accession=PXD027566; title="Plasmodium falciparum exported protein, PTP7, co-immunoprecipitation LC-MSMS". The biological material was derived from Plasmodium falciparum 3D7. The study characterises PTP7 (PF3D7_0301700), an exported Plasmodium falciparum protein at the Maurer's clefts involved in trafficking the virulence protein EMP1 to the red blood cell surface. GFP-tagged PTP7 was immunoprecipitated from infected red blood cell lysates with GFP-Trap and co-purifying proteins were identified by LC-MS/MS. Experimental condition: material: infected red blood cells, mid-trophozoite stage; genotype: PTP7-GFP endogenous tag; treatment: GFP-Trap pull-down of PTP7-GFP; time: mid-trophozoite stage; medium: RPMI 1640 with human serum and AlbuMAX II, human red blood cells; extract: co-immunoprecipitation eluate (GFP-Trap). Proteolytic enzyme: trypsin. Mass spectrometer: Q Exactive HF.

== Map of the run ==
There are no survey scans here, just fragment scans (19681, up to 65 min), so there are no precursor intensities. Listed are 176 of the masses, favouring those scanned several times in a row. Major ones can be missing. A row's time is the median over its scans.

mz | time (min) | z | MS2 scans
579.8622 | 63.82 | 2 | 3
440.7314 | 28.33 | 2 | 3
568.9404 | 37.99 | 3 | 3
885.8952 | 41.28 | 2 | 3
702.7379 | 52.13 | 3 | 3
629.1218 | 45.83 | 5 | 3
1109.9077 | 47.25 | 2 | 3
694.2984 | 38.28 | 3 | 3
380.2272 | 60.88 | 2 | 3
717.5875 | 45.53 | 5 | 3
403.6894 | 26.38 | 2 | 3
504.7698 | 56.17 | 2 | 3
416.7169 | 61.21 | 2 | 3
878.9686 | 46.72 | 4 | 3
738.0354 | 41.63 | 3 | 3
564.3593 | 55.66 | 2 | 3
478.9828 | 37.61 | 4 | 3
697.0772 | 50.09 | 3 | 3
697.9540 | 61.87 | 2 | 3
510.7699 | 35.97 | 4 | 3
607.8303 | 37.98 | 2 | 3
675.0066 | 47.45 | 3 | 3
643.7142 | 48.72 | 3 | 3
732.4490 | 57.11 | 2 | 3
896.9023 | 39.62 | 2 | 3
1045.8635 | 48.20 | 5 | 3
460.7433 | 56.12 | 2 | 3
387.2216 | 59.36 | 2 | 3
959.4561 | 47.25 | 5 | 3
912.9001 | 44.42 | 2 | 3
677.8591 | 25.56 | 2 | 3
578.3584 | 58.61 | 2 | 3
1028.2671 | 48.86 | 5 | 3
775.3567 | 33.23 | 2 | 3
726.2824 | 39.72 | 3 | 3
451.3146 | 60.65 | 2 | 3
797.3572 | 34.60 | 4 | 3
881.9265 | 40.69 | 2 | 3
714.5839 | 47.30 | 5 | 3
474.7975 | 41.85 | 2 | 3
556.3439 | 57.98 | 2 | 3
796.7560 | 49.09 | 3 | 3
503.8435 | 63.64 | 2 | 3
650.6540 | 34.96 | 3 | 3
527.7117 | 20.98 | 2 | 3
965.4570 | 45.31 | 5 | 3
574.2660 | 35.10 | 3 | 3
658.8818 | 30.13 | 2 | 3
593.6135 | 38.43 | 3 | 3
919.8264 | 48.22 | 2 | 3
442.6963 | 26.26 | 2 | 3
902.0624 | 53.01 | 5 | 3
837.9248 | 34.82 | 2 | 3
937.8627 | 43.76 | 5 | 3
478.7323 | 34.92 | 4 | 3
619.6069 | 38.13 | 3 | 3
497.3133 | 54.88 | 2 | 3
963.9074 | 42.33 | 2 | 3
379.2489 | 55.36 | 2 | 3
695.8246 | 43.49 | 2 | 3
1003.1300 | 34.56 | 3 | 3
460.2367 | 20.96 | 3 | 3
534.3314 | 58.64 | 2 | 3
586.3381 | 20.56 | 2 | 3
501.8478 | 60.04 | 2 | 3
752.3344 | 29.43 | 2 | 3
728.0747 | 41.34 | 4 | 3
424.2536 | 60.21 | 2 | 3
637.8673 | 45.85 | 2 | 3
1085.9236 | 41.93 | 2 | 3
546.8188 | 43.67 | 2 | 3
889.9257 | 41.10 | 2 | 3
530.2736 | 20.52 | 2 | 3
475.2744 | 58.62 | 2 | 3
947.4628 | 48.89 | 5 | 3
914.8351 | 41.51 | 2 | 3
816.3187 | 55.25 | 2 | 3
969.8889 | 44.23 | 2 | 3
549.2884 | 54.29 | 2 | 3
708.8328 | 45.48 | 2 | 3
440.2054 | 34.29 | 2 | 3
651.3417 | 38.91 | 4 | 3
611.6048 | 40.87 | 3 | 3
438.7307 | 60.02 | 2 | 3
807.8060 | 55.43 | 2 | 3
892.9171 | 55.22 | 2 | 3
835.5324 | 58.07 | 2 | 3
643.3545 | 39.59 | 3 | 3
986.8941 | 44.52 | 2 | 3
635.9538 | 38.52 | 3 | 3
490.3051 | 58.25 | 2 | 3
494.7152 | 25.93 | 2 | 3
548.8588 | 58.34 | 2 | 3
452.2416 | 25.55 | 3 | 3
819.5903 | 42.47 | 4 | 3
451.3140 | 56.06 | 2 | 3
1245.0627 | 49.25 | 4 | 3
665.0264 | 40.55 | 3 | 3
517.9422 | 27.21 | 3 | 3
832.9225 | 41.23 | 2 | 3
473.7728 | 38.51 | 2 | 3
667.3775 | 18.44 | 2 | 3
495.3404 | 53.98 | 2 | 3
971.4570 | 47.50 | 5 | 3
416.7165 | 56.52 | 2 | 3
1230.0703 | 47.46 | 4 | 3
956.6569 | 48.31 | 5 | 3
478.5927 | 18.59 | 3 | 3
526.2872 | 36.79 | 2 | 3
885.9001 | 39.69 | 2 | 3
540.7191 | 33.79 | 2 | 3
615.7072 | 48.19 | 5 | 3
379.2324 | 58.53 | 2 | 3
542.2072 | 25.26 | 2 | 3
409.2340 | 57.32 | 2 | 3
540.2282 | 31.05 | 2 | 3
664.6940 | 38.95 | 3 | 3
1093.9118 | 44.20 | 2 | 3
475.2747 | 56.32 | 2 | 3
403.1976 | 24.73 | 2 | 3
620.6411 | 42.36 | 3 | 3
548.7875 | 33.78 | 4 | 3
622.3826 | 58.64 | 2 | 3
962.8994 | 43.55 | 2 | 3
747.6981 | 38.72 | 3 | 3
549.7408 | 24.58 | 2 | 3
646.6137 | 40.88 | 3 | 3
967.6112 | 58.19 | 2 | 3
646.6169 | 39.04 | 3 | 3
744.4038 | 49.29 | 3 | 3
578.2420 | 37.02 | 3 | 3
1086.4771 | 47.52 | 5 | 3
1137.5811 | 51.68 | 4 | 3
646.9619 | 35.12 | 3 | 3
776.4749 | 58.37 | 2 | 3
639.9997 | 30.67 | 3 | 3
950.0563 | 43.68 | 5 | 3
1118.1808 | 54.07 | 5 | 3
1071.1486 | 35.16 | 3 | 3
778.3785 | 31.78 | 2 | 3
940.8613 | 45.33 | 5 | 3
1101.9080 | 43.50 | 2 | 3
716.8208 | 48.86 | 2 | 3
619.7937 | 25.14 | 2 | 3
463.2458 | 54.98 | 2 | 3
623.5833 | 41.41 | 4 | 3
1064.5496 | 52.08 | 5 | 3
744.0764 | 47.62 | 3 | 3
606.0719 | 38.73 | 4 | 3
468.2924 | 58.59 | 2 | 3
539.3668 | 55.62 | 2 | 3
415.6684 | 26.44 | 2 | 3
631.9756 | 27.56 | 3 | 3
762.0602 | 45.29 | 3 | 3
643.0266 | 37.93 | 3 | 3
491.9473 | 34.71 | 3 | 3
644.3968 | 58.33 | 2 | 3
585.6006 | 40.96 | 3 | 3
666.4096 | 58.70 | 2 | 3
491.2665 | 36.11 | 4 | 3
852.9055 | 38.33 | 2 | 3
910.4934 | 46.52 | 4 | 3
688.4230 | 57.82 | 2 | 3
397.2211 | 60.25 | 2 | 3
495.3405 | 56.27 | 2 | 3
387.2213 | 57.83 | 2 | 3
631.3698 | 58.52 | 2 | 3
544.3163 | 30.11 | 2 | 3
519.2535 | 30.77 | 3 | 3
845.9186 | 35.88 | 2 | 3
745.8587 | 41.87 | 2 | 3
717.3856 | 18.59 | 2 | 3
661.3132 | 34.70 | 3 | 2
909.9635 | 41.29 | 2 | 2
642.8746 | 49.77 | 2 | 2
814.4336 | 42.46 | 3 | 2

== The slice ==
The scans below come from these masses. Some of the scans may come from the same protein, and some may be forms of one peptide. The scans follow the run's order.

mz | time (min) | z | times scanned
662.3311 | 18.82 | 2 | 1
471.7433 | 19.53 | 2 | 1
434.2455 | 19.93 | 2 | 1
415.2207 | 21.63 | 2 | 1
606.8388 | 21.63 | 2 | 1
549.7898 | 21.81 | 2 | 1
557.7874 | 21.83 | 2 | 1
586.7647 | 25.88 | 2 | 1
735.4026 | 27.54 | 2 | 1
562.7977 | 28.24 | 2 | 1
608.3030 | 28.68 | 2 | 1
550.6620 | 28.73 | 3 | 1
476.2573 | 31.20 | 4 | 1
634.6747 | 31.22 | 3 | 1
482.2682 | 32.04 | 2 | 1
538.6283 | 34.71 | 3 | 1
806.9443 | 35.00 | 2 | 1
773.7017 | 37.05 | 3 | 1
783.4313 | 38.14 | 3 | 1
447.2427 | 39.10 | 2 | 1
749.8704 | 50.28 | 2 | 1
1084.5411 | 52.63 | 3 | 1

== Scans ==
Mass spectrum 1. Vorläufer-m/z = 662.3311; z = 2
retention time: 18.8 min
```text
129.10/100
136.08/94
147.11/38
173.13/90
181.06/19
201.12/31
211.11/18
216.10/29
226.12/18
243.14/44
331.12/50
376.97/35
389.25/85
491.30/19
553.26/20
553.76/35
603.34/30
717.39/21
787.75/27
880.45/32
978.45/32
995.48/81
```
Proposed sequence: LSQDYNDVNKK (0.99)
Protein: Plasmodium RESA N-terminal domain-containing protein (PF3D7_0402000, Q8I206)
Fragment annotation:
129.10 → y1-H2O
136.08 → immonium Y
173.13 → a2
389.25 → y3
995.48 → y8
331.12 → SQD internal
243.14 → NK internal
147.11 → y1
553.76 → y9-NH3(2+)
978.45 → y8-NH3
880.45 → y7
201.12 → b2
603.34 → y5
216.10 → SQ internal
717.39 → y6
553.26 → y9-H2O(2+)

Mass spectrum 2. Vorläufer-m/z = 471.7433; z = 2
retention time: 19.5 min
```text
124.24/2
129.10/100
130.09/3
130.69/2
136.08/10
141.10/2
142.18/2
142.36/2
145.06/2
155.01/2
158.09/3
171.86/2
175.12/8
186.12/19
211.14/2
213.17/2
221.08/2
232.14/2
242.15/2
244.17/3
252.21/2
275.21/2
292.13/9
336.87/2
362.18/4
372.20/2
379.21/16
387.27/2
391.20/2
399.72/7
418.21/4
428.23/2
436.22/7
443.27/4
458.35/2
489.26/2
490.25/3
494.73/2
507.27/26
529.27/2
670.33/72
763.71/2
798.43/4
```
Proposed sequence: SGKYQFGR (0.99)
Protein: 60S ribosomal protein L30e, putative (PF3D7_1019400, Q8IJK8)
Fragment annotation:
670.33 → y5
507.27 → y4
186.12 → GK internal
379.21 → y3
136.08 → immonium Y
292.13 → YQ internal
175.12 → y1
436.22 → b4
399.72 → y6(2+)
362.18 → y3-NH3
418.21 → b4-H2O
798.43 → y6
158.09 → y1-NH3
232.14 → y2
428.23 → y7(2+)
391.20 → y6-NH3(2+)
145.06 → b2

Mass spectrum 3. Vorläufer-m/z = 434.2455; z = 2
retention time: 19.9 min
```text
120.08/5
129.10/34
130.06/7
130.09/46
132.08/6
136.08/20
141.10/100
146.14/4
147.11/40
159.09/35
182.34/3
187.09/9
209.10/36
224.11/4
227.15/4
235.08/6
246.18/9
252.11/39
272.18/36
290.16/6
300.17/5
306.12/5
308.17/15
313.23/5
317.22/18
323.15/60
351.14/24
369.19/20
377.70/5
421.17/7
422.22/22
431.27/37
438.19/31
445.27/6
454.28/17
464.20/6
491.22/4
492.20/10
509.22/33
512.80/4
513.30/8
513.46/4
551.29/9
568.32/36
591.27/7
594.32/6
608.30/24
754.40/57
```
Proposed sequence: IWNHAVK (0.99)
Protein: Plasmodium RESA N-terminal domain-containing protein (PF3D7_0402000, Q8I206)
Fragment annotation:
323.15 → NHA internal
754.40 → y6
130.09 → y1-NH3
147.11 → y1
568.32 → y5
272.18 → a2
159.09 → immonium W
129.10 → y1-H2O
509.22 → WNHA internal
438.19 → WNH internal
422.22 → NHAV internal
369.19 → y6-NH3(2+)
317.22 → y3
454.28 → y4
308.17 → HAV internal
246.18 → y2
551.29 → y5-NH3
300.17 → b2
377.70 → y6(2+)

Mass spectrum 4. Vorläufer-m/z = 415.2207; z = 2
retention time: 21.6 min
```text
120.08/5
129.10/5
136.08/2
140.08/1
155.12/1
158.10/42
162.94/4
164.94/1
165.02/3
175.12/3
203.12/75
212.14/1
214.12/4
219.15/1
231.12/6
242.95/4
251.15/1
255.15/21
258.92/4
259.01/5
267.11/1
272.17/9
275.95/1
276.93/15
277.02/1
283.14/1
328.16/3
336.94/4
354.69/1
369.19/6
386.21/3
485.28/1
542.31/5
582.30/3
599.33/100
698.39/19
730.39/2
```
Proposed sequence: MVGGVNPR (0.99)
Protein: Succinate--CoA ligase [ADP-forming] subunit alpha, mitochondrial (PF3D7_1108500, Q8IIR8)
Fragment annotation:
599.33 → y6
203.12 → a2
255.15 → y2-NH3
698.39 → y7
272.17 → y2
231.12 → b2
369.19 → y3-NH3
542.31 → y5
214.12 → VN internal
175.12 → y1
582.30 → y6-NH3
386.21 → y3
328.16 → GGVN internal
485.28 → y4

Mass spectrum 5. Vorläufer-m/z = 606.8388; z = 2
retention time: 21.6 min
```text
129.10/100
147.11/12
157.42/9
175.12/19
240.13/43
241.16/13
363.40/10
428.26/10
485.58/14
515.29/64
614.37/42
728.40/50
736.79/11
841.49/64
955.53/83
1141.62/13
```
Proposed sequence: EKNLNVSGPVR (0.99)
Protein: Small ribosomal subunit protein uS10 (PF3D7_1003500, Q8IK02)
Fragment annotation:
955.53 → y9
515.29 → y5
841.49 → y8
728.40 → y7
240.13 → b2-H2O
614.37 → y6
175.12 → y1
428.26 → y4

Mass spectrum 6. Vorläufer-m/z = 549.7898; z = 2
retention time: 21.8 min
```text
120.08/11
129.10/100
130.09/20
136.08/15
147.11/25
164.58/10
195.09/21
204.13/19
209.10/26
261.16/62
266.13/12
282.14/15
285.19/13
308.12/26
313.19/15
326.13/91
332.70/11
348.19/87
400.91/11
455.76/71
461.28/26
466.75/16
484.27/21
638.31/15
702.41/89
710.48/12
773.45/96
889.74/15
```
Proposed sequence: MGHAGALISGGK (0.99)
Protein: Succinate--CoA ligase [ADP-forming] subunit alpha, mitochondrial (PF3D7_1108500, Q8IIR8)
Fragment annotation:
129.10 → y1-H2O
773.45 → y9
326.13 → b3
702.41 → y8
348.19 → y4
455.76 → y10(2+)
261.16 → y3
209.10 → HA internal
461.28 → y5
308.12 → b3-H2O
147.11 → y1
484.27 → y11(2+)
195.09 → GH internal
130.09 → y1-NH3
204.13 → y2
313.19 → AGAL internal
638.31 → b7
266.13 → GHA internal

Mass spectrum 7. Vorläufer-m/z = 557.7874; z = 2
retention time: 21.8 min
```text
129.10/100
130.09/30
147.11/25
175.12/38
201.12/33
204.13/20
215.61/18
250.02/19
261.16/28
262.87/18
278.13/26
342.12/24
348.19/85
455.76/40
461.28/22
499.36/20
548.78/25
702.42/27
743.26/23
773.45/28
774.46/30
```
Relative to scan 6, the neutral mass is about 16.00 Da heavier. The peaks in common include that scan's y1, y2, y3, y4, y5, y8, y9 and y10(2+). Moved by the same mass: that scan's b3 to 342.12.
Proposed sequence: M(ox)GHAGALISGGK (0.99)
Protein: Succinate--CoA ligase [ADP-forming] subunit alpha, mitochondrial (PF3D7_1108500, Q8IIR8)
Fragment annotation:
129.10 → y1-H2O
348.19 → y4
455.76 → y10(2+)
201.12 → IS internal
130.09 → y1-NH3
261.16 → y3
773.45 → y9
702.42 → y8
278.13 → b3-CH4SO
548.78 → precursor-H2O(2+)
147.11 → y1
342.12 → b3
461.28 → y5
204.13 → y2

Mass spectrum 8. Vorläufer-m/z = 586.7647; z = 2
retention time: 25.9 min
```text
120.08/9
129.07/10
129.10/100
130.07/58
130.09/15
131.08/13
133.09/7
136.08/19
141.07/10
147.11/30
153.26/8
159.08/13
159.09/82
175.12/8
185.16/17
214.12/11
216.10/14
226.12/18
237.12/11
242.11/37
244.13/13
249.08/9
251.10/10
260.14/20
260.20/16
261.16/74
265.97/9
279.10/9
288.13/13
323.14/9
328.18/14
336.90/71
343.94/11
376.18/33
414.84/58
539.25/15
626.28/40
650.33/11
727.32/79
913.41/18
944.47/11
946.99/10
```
Proposed sequence: GTTWTSYDNK (0.99)
Protein: Succinate--CoA ligase [ADP-forming] subunit alpha, mitochondrial (PF3D7_1108500, Q8IIR8)
Fragment annotation:
129.10 → y1-H2O
159.09 → immonium W
727.32 → y6
261.16 → y2
626.28 → y5
242.11 → b3-H2O
376.18 → y3
147.11 → y1
260.14 → TW-CO internal
136.08 → immonium Y
913.41 → y7
130.09 → y1-NH3
539.25 → y4
244.13 → y2-NH3
131.08 → a2
288.13 → TW internal
159.08 → b2
251.10 → SY internal
141.07 → b2-H2O
279.10 → YD internal

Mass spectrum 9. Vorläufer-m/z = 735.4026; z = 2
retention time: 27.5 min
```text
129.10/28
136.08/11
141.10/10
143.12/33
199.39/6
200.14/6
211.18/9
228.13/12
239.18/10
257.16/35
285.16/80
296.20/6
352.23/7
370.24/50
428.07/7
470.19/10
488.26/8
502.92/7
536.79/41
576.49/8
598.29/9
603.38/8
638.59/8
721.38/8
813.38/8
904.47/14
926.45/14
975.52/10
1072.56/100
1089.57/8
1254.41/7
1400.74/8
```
Proposed sequence: GIGGIPADADKNTIK (0.90)
Protein: 60S ribosomal protein L13 (PF3D7_0814000, Q8IAX6)
Fragment annotation:
1072.56 → y10
285.16 → b4
536.79 → y10(2+)
257.16 → a4
143.12 → a2
129.10 → y1-H2O
904.47 → y8
228.13 → b3
470.19 → PADAD internal
975.52 → y9
598.29 → PADADK internal
488.26 → y9(2+)
603.38 → y5
200.14 → a3

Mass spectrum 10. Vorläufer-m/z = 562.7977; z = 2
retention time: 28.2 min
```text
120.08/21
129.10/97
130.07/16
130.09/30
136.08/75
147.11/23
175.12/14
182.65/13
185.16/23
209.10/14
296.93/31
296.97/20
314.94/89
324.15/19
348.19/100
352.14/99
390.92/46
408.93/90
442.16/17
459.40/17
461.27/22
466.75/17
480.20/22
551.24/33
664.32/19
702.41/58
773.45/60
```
Relative to scan 6, this peptide measures about 26.02 Da heavier. Recurring here: that scan's y1, y4, y5, y8 and y9. Shifted by that mass: scan 6's b3 to 352.14, b7 to 664.32.
Proposed sequence: (+26)-MGHAGALISGGK (0.85)
Protein: Succinate--CoA ligase [ADP-forming] subunit alpha, mitochondrial (PF3D7_1108500, Q8IIR8)
Fragment annotation:
348.19 → y4
352.14 → b3
129.10 → y1-H2O
773.45 → y9
702.41 → y8
551.24 → b6
130.09 → y1-NH3
147.11 → y1
480.20 → b5
461.27 → y5
664.32 → b7
324.15 → a3
130.07 → a1
209.10 → HA internal

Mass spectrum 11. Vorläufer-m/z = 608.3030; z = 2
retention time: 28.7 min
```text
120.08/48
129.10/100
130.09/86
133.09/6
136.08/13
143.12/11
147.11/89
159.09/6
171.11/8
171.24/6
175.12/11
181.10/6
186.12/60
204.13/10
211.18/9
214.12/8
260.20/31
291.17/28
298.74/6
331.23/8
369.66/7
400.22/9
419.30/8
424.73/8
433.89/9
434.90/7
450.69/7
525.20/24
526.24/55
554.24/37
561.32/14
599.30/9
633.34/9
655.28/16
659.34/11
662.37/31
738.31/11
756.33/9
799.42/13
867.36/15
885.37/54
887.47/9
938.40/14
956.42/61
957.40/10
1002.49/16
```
Proposed sequence: (pyro)-QGTFHTTEALK (0.99)
Protein: Succinate--CoA ligase [ADP-forming] subunit alpha, mitochondrial (PF3D7_1108500, Q8IIR8)
Fragment annotation:
129.10 → y1-H2O
147.11 → y1
130.09 → y1-NH3
956.42 → b9
526.24 → b10-H2O(2+)
885.37 → b8
120.08 → immonium F
554.24 → b5
260.20 → y2
662.37 → y6
655.28 → b6
867.36 → b8-H2O
561.32 → y5
938.40 → b9-H2O
799.42 → y7
738.31 → b7-H2O
599.30 → precursor-H2O(2+)
756.33 → b7
400.22 → y7(2+)
331.23 → y3
369.66 → b7-H2O(2+)

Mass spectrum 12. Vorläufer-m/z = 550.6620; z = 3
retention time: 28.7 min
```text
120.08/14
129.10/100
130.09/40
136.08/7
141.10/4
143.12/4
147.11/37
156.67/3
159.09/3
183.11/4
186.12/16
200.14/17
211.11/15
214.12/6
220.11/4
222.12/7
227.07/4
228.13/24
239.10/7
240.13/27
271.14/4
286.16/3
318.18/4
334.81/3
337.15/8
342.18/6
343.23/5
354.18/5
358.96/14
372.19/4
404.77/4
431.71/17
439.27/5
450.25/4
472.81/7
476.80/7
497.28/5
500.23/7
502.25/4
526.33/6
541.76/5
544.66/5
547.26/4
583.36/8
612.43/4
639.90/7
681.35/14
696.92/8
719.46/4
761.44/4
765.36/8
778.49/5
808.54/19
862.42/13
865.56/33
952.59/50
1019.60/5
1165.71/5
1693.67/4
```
Compared with scan 5, this peptide measures about 437.30 Da heavier. Moved by the same mass: that scan's y4 to 865.56 (y8 here), y5 to 952.59 (y9 here), y7 to 1165.71 (y11 here).
Proposed sequence: EKNLNVSGPVRLPVK (0.99)
Protein: Small ribosomal subunit protein uS10 (PF3D7_1003500, Q8IK02)
Fragment annotation:
129.10 → y1-H2O
952.59 → y9
130.09 → y1-NH3
147.11 → y1
865.56 → y8
240.13 → b2-H2O
228.13 → NL internal
808.54 → y7
200.14 → NL-CO internal
186.12 → NV-CO internal
583.36 → y11(2+)
696.92 → y13(2+)
639.90 → y12(2+)
476.80 → y9(2+)
214.12 → NV internal
526.33 → y10(2+)
342.18 → NLN internal
1165.71 → y11
354.18 → b3-H2O
343.23 → y3
544.66 → precursor-H2O(3+)
372.19 → b3
404.77 → y7(2+)

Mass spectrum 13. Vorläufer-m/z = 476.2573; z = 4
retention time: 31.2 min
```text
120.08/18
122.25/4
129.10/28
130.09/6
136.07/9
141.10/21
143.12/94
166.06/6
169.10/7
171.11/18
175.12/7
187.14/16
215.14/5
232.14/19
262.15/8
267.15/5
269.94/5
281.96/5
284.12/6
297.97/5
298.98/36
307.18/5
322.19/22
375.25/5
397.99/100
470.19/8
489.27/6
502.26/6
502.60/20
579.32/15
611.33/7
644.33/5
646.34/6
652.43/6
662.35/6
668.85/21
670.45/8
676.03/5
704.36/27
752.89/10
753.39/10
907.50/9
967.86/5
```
Proposed sequence: GIGGIPADADKNTIKEFR (0.99)
Protein: 60S ribosomal protein L13 (PF3D7_0814000, Q8IAX6)
Fragment annotation:
143.12 → a2
704.36 → y12(2+)
322.19 → y2
141.10 → PA-CO internal
668.85 → y11(2+)
120.08 → immonium F
171.11 → b2
187.14 → TI-CO internal
579.32 → y4
753.39 → y13(2+) M+1
752.89 → y13(2+)
907.50 → y7
470.19 → PADAD internal
611.33 → y10(2+)
169.10 → PA internal
175.12 → y1
662.35 → b14(2+)
502.26 → y13(3+)
284.12 → PAD internal
267.15 → b4-H2O
215.14 → TI internal

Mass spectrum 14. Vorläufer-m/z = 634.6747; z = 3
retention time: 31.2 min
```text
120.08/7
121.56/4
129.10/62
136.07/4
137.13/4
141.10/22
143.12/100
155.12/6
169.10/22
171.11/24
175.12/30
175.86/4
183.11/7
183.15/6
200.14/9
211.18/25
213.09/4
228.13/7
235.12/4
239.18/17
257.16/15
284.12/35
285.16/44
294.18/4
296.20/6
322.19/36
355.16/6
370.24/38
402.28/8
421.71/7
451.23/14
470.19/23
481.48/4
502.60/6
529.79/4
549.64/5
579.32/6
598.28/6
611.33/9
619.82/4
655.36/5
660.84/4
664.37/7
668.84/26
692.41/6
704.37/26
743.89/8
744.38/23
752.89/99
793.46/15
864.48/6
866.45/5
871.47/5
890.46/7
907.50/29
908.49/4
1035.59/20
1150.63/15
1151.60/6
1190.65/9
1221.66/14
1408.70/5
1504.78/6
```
Same neutral mass as scan 13, in a different charge state and at about the same time. The peaks in common include scan 13's y1, y2, y4, y7, y10(2+), y11(2+), y12(2+) and y13(2+).
Proposed sequence: GIGGIPADADKNTIKEFR (0.99)
Protein: 60S ribosomal protein L13 (PF3D7_0814000, Q8IAX6)
Fragment annotation:
143.12 → a2
752.89 → y13(2+)
285.16 → b4
322.19 → y2
284.12 → PAD internal
175.12 → y1
907.50 → y7
668.84 → y11(2+)
704.37 → y12(2+)
171.11 → b2
470.19 → PADAD internal
744.38 → y13-NH3(2+)
169.10 → PA internal
141.10 → PA-CO internal
1035.59 → y8
1150.63 → y9
793.46 → y6
257.16 → a4
1221.66 → y10
451.23 → y3
200.14 → a3
611.33 → y10(2+)
743.89 → y13-H2O(2+)
228.13 → b3
120.08 → immonium F
890.46 → y7-NH3
1504.78 → y13
579.32 → y4
598.28 → PADADK internal
355.16 → PADA internal
692.41 → y5
866.45 → y16(2+)

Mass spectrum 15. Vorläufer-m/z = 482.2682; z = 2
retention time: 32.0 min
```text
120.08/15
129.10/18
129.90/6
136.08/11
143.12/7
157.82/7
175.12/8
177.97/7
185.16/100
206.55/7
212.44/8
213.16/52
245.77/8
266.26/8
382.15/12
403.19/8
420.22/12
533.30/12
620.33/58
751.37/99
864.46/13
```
Proposed sequence: VLMSLTGSR (0.99)
Protein: Prohibitin (PF3D7_1014700, Q8IJP8)
Fragment annotation:
185.16 → a2
751.37 → y7
620.33 → y6
213.16 → b2
864.46 → y8
420.22 → y4
533.30 → y5
175.12 → y1
403.19 → y4-NH3

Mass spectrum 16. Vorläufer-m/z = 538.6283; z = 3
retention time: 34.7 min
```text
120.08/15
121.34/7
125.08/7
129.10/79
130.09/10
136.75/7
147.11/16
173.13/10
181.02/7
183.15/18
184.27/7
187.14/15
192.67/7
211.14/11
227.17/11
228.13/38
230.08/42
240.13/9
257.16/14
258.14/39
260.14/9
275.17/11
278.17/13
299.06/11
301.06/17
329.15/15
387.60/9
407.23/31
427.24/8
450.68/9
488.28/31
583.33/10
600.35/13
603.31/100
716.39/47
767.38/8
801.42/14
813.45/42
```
Proposed sequence: MKLNISNPLN(deam)NVQK (0.95); alternatively MKLNISNPLNN(deam)VQK (0.05)
Protein: 40S ribosomal protein S6 (PF3D7_1342000, Q8IDR9)
Fragment annotation (first sequence):
603.31 → y5
129.10 → y1-H2O
716.39 → y6
230.08 → N(deam)N internal
813.45 → y7
258.14 → y2-NH3
228.13 → LN internal
407.23 → y7(2+)
488.28 → y4
183.15 → PL-CO internal
147.11 → y1
329.15 → N(deam)NV internal
801.42 → b7
257.16 → y2-H2O
600.35 → b5
211.14 → PL internal
275.17 → y2
130.09 → y1-NH3
583.33 → b5-NH3
260.14 → b2

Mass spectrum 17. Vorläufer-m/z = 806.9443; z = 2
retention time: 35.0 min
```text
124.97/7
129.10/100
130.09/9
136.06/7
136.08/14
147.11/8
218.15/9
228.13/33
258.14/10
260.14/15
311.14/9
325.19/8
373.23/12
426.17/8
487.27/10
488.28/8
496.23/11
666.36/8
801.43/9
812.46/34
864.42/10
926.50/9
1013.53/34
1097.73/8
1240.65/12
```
Compared with scan 16, this peptide measures about 0.99 Da lighter. Recurring here: scan 16's b2, b7, y1 and y4. Shifted by that mass: that scan's y7 to 812.46.
Proposed sequence: MKLNISNPLNNVQK (0.99)
Protein: 40S ribosomal protein S6 (PF3D7_1342000, Q8IDR9)
Fragment annotation:
129.10 → y1-H2O
1013.53 → y9
812.46 → y7
228.13 → LN internal
260.14 → b2
373.23 → b3
1240.65 → y11
258.14 → y2-NH3
487.27 → b4
801.43 → b7
130.09 → y1-NH3
926.50 → y8
488.28 → y4
325.19 → NPL internal
147.11 → y1
666.36 → PLNNVQ internal

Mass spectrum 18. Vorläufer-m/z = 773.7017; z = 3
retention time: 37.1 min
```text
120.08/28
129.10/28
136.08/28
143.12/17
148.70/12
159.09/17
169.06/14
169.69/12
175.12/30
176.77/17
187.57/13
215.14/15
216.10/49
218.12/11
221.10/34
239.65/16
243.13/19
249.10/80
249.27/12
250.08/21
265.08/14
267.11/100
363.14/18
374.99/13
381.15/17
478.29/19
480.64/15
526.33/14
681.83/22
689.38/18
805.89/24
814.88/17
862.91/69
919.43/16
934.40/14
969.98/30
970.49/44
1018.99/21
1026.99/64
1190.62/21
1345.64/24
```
Proposed sequence: EHNTLNTFPNMALNEDFRR (0.90)
Protein: Mature parasite-infected erythrocyte surface antigen (PF3D7_0500800, Q8I492)
Fragment annotation:
267.11 → b2
249.10 → b2-H2O
862.91 → y14(2+)
1026.99 → y17(2+)
216.10 → NT internal
175.12 → y1
969.98 → y16(2+)
120.08 → immonium F
805.89 → y13(2+)
1345.64 → y11-NH3
681.83 → y11(2+)
478.29 → y3
363.14 → b3-H2O
381.15 → b3
239.65 → y3(2+)
215.14 → TL internal

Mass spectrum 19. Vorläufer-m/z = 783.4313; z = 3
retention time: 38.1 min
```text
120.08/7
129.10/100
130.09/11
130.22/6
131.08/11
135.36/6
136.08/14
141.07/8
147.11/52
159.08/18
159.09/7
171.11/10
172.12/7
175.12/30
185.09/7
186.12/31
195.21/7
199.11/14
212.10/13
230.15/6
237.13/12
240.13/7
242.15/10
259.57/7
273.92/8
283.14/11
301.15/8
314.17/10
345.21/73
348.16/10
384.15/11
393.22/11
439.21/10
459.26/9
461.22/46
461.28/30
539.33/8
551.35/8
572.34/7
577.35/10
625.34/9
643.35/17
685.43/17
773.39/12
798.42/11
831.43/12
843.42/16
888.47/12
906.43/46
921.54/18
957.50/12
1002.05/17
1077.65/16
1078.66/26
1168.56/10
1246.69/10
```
Proposed sequence: GTADGKIEALQNAGVHVILNPTK with an M+2 precursor (0.80); alternatively GTADGKIEALQN(deam)AGVHVILNPTK with an M+1 precursor (0.10)
Protein: Succinate--CoA ligase [ADP-forming] subunit alpha, mitochondrial (PF3D7_1108500, Q8IIR8)
Fragment annotation (first sequence):
129.10 → y1-H2O
345.21 → y3
147.11 → y1
186.12 → GK internal
461.28 → y8(2+)
1078.66 → y10 M+1
921.54 → y8
159.08 → b2
643.35 → b7
685.43 → y6
843.42 → b9
1077.65 → y10
199.11 → PT internal
212.10 → b3-H2O
773.39 → b16-NH3(2+)
237.13 → VH internal
831.43 → b17(2+)
130.09 → y1-NH3
384.15 → b5-H2O
131.08 → a2
314.17 → IEA internal
171.11 → PT-CO internal
242.15 → LQ internal
625.34 → b7-H2O
459.26 → y4
539.33 → y10(2+)
141.07 → b2-H2O
301.15 → DGK internal
572.34 → y5
230.15 → y2-H2O

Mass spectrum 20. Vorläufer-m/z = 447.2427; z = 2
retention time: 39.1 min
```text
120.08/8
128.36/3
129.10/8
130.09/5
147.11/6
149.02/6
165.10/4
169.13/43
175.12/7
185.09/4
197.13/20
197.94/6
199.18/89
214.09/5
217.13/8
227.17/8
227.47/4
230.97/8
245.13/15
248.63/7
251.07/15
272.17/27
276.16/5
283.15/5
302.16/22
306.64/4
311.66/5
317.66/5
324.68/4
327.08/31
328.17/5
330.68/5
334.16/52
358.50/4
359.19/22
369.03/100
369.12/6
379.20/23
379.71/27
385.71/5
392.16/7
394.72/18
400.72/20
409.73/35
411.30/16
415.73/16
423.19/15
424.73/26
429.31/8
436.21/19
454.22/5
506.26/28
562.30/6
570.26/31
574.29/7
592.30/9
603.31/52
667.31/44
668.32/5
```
Proposed sequence: LLPFM(ox)EK (0.98)
Protein: 40S ribosomal protein S6 (PF3D7_1342000, Q8IDR9)
Fragment annotation:
199.18 → a2
334.16 → y5(2+)
603.31 → y5-CH4SO
667.31 → y5
570.26 → y4
506.26 → y4-CH4SO
302.16 → y5-CH4SO(2+)
359.19 → y3-CH4SO
423.19 → y3
120.08 → immonium F
129.10 → y1-H2O
227.17 → b2
392.16 → PFM(ox) internal
147.11 → y1
130.09 → y1-NH3
276.16 → y2

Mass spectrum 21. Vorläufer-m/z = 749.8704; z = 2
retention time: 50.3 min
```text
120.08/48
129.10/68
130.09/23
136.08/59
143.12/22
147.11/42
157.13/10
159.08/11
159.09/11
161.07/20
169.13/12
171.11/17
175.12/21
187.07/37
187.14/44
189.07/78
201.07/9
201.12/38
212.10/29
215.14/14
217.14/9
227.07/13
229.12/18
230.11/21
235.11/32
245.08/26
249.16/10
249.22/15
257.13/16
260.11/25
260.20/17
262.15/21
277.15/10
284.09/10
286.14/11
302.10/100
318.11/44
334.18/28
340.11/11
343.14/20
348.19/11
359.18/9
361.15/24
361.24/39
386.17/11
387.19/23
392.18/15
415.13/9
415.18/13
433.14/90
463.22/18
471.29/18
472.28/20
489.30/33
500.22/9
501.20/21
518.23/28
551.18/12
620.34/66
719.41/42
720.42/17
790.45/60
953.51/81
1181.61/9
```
Proposed sequence: MGEDIYAVMQTLK (0.99)
Protein: Succinate--CoA ligase [ADP-forming] subunit alpha, mitochondrial (PF3D7_1108500, Q8IIR8)
Fragment annotation:
302.10 → GED internal
433.14 → b4
953.51 → y8
189.07 → b2
129.10 → y1-H2O
620.34 → y5
790.45 → y7
136.08 → immonium Y
187.14 → TL-CO internal
318.11 → b3
147.11 → y1
719.41 → y6
361.24 → y3
201.12 → DI-CO internal
187.07 → GE internal
489.30 → y4
235.11 → YA internal
212.10 → QT-H2O internal
334.18 → YAV internal
245.08 → ED internal
260.11 → MQ internal
361.15 → MQT internal
130.09 → y1-NH3
143.12 → AV-CO internal
230.11 → QT internal
472.28 → y4-NH3
343.14 → MQT-H2O internal
161.07 → a2
229.12 → DI internal
463.22 → DIYA internal
471.29 → y4-H2O
171.11 → AV internal
260.20 → y2
392.18 → DIY internal
215.14 → TL internal
227.07 → ED-H2O internal
415.18 → GEDI internal
159.08 → GE-CO internal
348.19 → IYA internal
284.09 → GED-H2O internal
249.16 → IY-CO internal
277.15 → IY internal
359.18 → VMQ internal
415.13 → b4-H2O
1181.61 → y10

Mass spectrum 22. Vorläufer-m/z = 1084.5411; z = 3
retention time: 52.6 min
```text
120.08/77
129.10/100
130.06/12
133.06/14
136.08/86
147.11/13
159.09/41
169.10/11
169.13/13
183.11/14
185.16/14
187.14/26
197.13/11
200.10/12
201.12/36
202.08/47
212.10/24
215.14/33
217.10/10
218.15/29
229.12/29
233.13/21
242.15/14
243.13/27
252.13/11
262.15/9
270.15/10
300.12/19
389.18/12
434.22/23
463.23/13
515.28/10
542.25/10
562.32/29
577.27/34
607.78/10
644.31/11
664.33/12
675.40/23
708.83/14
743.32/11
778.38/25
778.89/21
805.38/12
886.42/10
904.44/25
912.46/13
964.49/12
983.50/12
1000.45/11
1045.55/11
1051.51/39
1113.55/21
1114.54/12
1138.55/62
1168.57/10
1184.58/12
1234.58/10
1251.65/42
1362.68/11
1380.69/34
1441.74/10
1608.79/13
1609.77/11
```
Proposed sequence: SNPSDLEKEIAQCLLDIELSSSSDIKTDAK with an M+2 precursor (0.98)
Protein: 40S ribosomal protein S7 (PF3D7_1302800, Q8IET7)
Fragment annotation:
129.10 → y1-H2O
1138.55 → y11
202.08 → b2
1251.65 → y12
1051.51 → y10
201.12 → y2-NH3
1380.69 → y13
218.15 → y2
562.32 → y5
675.40 → y6
434.22 → y4
1113.55 → b10
300.12 → PSD internal
147.11 → y1
1608.79 → y15
964.49 → y9
1184.58 → b11
1362.68 → y13-H2O
743.32 → b7
1000.45 → b9
542.25 → PSDLE internal

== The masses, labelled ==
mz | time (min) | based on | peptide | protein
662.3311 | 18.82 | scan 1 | LSQDYNDVNKK | Plasmodium RESA N-terminal domain-containing protein (Q8I206)
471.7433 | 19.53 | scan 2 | SGKYQFGR | 60S ribosomal protein L30e, putative (Q8IJK8)
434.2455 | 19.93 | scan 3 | IWNHAVK | Plasmodium RESA N-terminal domain-containing protein (Q8I206)
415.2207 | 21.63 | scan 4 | MVGGVNPR | Succinate--CoA ligase [ADP-forming] subunit alpha, mitochondrial (Q8IIR8)
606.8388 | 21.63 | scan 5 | EKNLNVSGPVR | Small ribosomal subunit protein uS10 (Q8IK02)
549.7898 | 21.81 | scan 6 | MGHAGALISGGK | Succinate--CoA ligase [ADP-forming] subunit alpha, mitochondrial (Q8IIR8)
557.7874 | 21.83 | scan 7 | M(ox)GHAGALISGGK | Succinate--CoA ligase [ADP-forming] subunit alpha, mitochondrial (Q8IIR8)
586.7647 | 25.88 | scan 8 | GTTWTSYDNK | Succinate--CoA ligase [ADP-forming] subunit alpha, mitochondrial (Q8IIR8)
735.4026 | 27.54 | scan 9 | GIGGIPADADKNTIK | 60S ribosomal protein L13 (Q8IAX6)
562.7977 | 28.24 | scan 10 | (+26)-MGHAGALISGGK | Succinate--CoA ligase [ADP-forming] subunit alpha, mitochondrial (Q8IIR8)
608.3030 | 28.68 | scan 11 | (pyro)-QGTFHTTEALK | Succinate--CoA ligase [ADP-forming] subunit alpha, mitochondrial (Q8IIR8)
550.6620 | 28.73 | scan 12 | EKNLNVSGPVRLPVK | Small ribosomal subunit protein uS10 (Q8IK02)
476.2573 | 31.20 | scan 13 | GIGGIPADADKNTIKEFR | 60S ribosomal protein L13 (Q8IAX6)
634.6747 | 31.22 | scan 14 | GIGGIPADADKNTIKEFR | 60S ribosomal protein L13 (Q8IAX6)
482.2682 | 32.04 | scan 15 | VLMSLTGSR | Prohibitin (Q8IJP8)
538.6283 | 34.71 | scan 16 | MKLNISNPLN(deam)NVQK (site uncertain) | 40S ribosomal protein S6 (Q8IDR9)
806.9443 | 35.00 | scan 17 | MKLNISNPLNNVQK | 40S ribosomal protein S6 (Q8IDR9)
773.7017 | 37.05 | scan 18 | EHNTLNTFPNMALNEDFRR | Mature parasite-infected erythrocyte surface antigen (Q8I492)
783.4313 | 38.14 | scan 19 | GTADGKIEALQNAGVHVILNPTK with an M+2 precursor (uncertain) | Succinate--CoA ligase [ADP-forming] subunit alpha, mitochondrial (Q8IIR8)
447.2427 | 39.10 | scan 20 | LLPFM(ox)EK | 40S ribosomal protein S6 (Q8IDR9)
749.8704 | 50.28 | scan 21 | MGEDIYAVMQTLK | Succinate--CoA ligase [ADP-forming] subunit alpha, mitochondrial (Q8IIR8)
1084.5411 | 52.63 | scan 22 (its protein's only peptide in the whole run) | SNPSDLEKEIAQCLLDIELSSSSDIKTDAK with an M+2 precursor | 40S ribosomal protein S7 (Q8IET7) (rests on one peptide)

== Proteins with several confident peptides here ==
- Scans 1 and 3: 2 peptides of Plasmodium RESA N-terminal domain-containing protein (PF3D7_0402000, Q8I206). These scans cover residues 150-160 and 185-191 of its 428 residues.
- Scans 4, 6, 7, 8, 10, 11, 19 and 21: 6 peptides of Succinate--CoA ligase [ADP-forming] subunit alpha, mitochondrial (PF3D7_1108500, Q8IIR8). These scans cover residues 41-51, 56-63, 66-75 and 280-327 of its 327 residues.
- Scans 5 and 12: 2 peptides of Small ribosomal subunit protein uS10 (PF3D7_1003500, Q8IK02). These scans cover residues 44-58 of its 118 residues.
- Scans 9, 13 and 14: 2 peptides of 60S ribosomal protein L13 (PF3D7_0814000, Q8IAX6). These scans cover residues 135-152 of its 215 residues.
- Scans 16, 17 and 20: 2 peptides of 40S ribosomal protein S6 (PF3D7_1342000, Q8IDR9). These scans cover residues 1-14 and 24-30 of its 306 residues.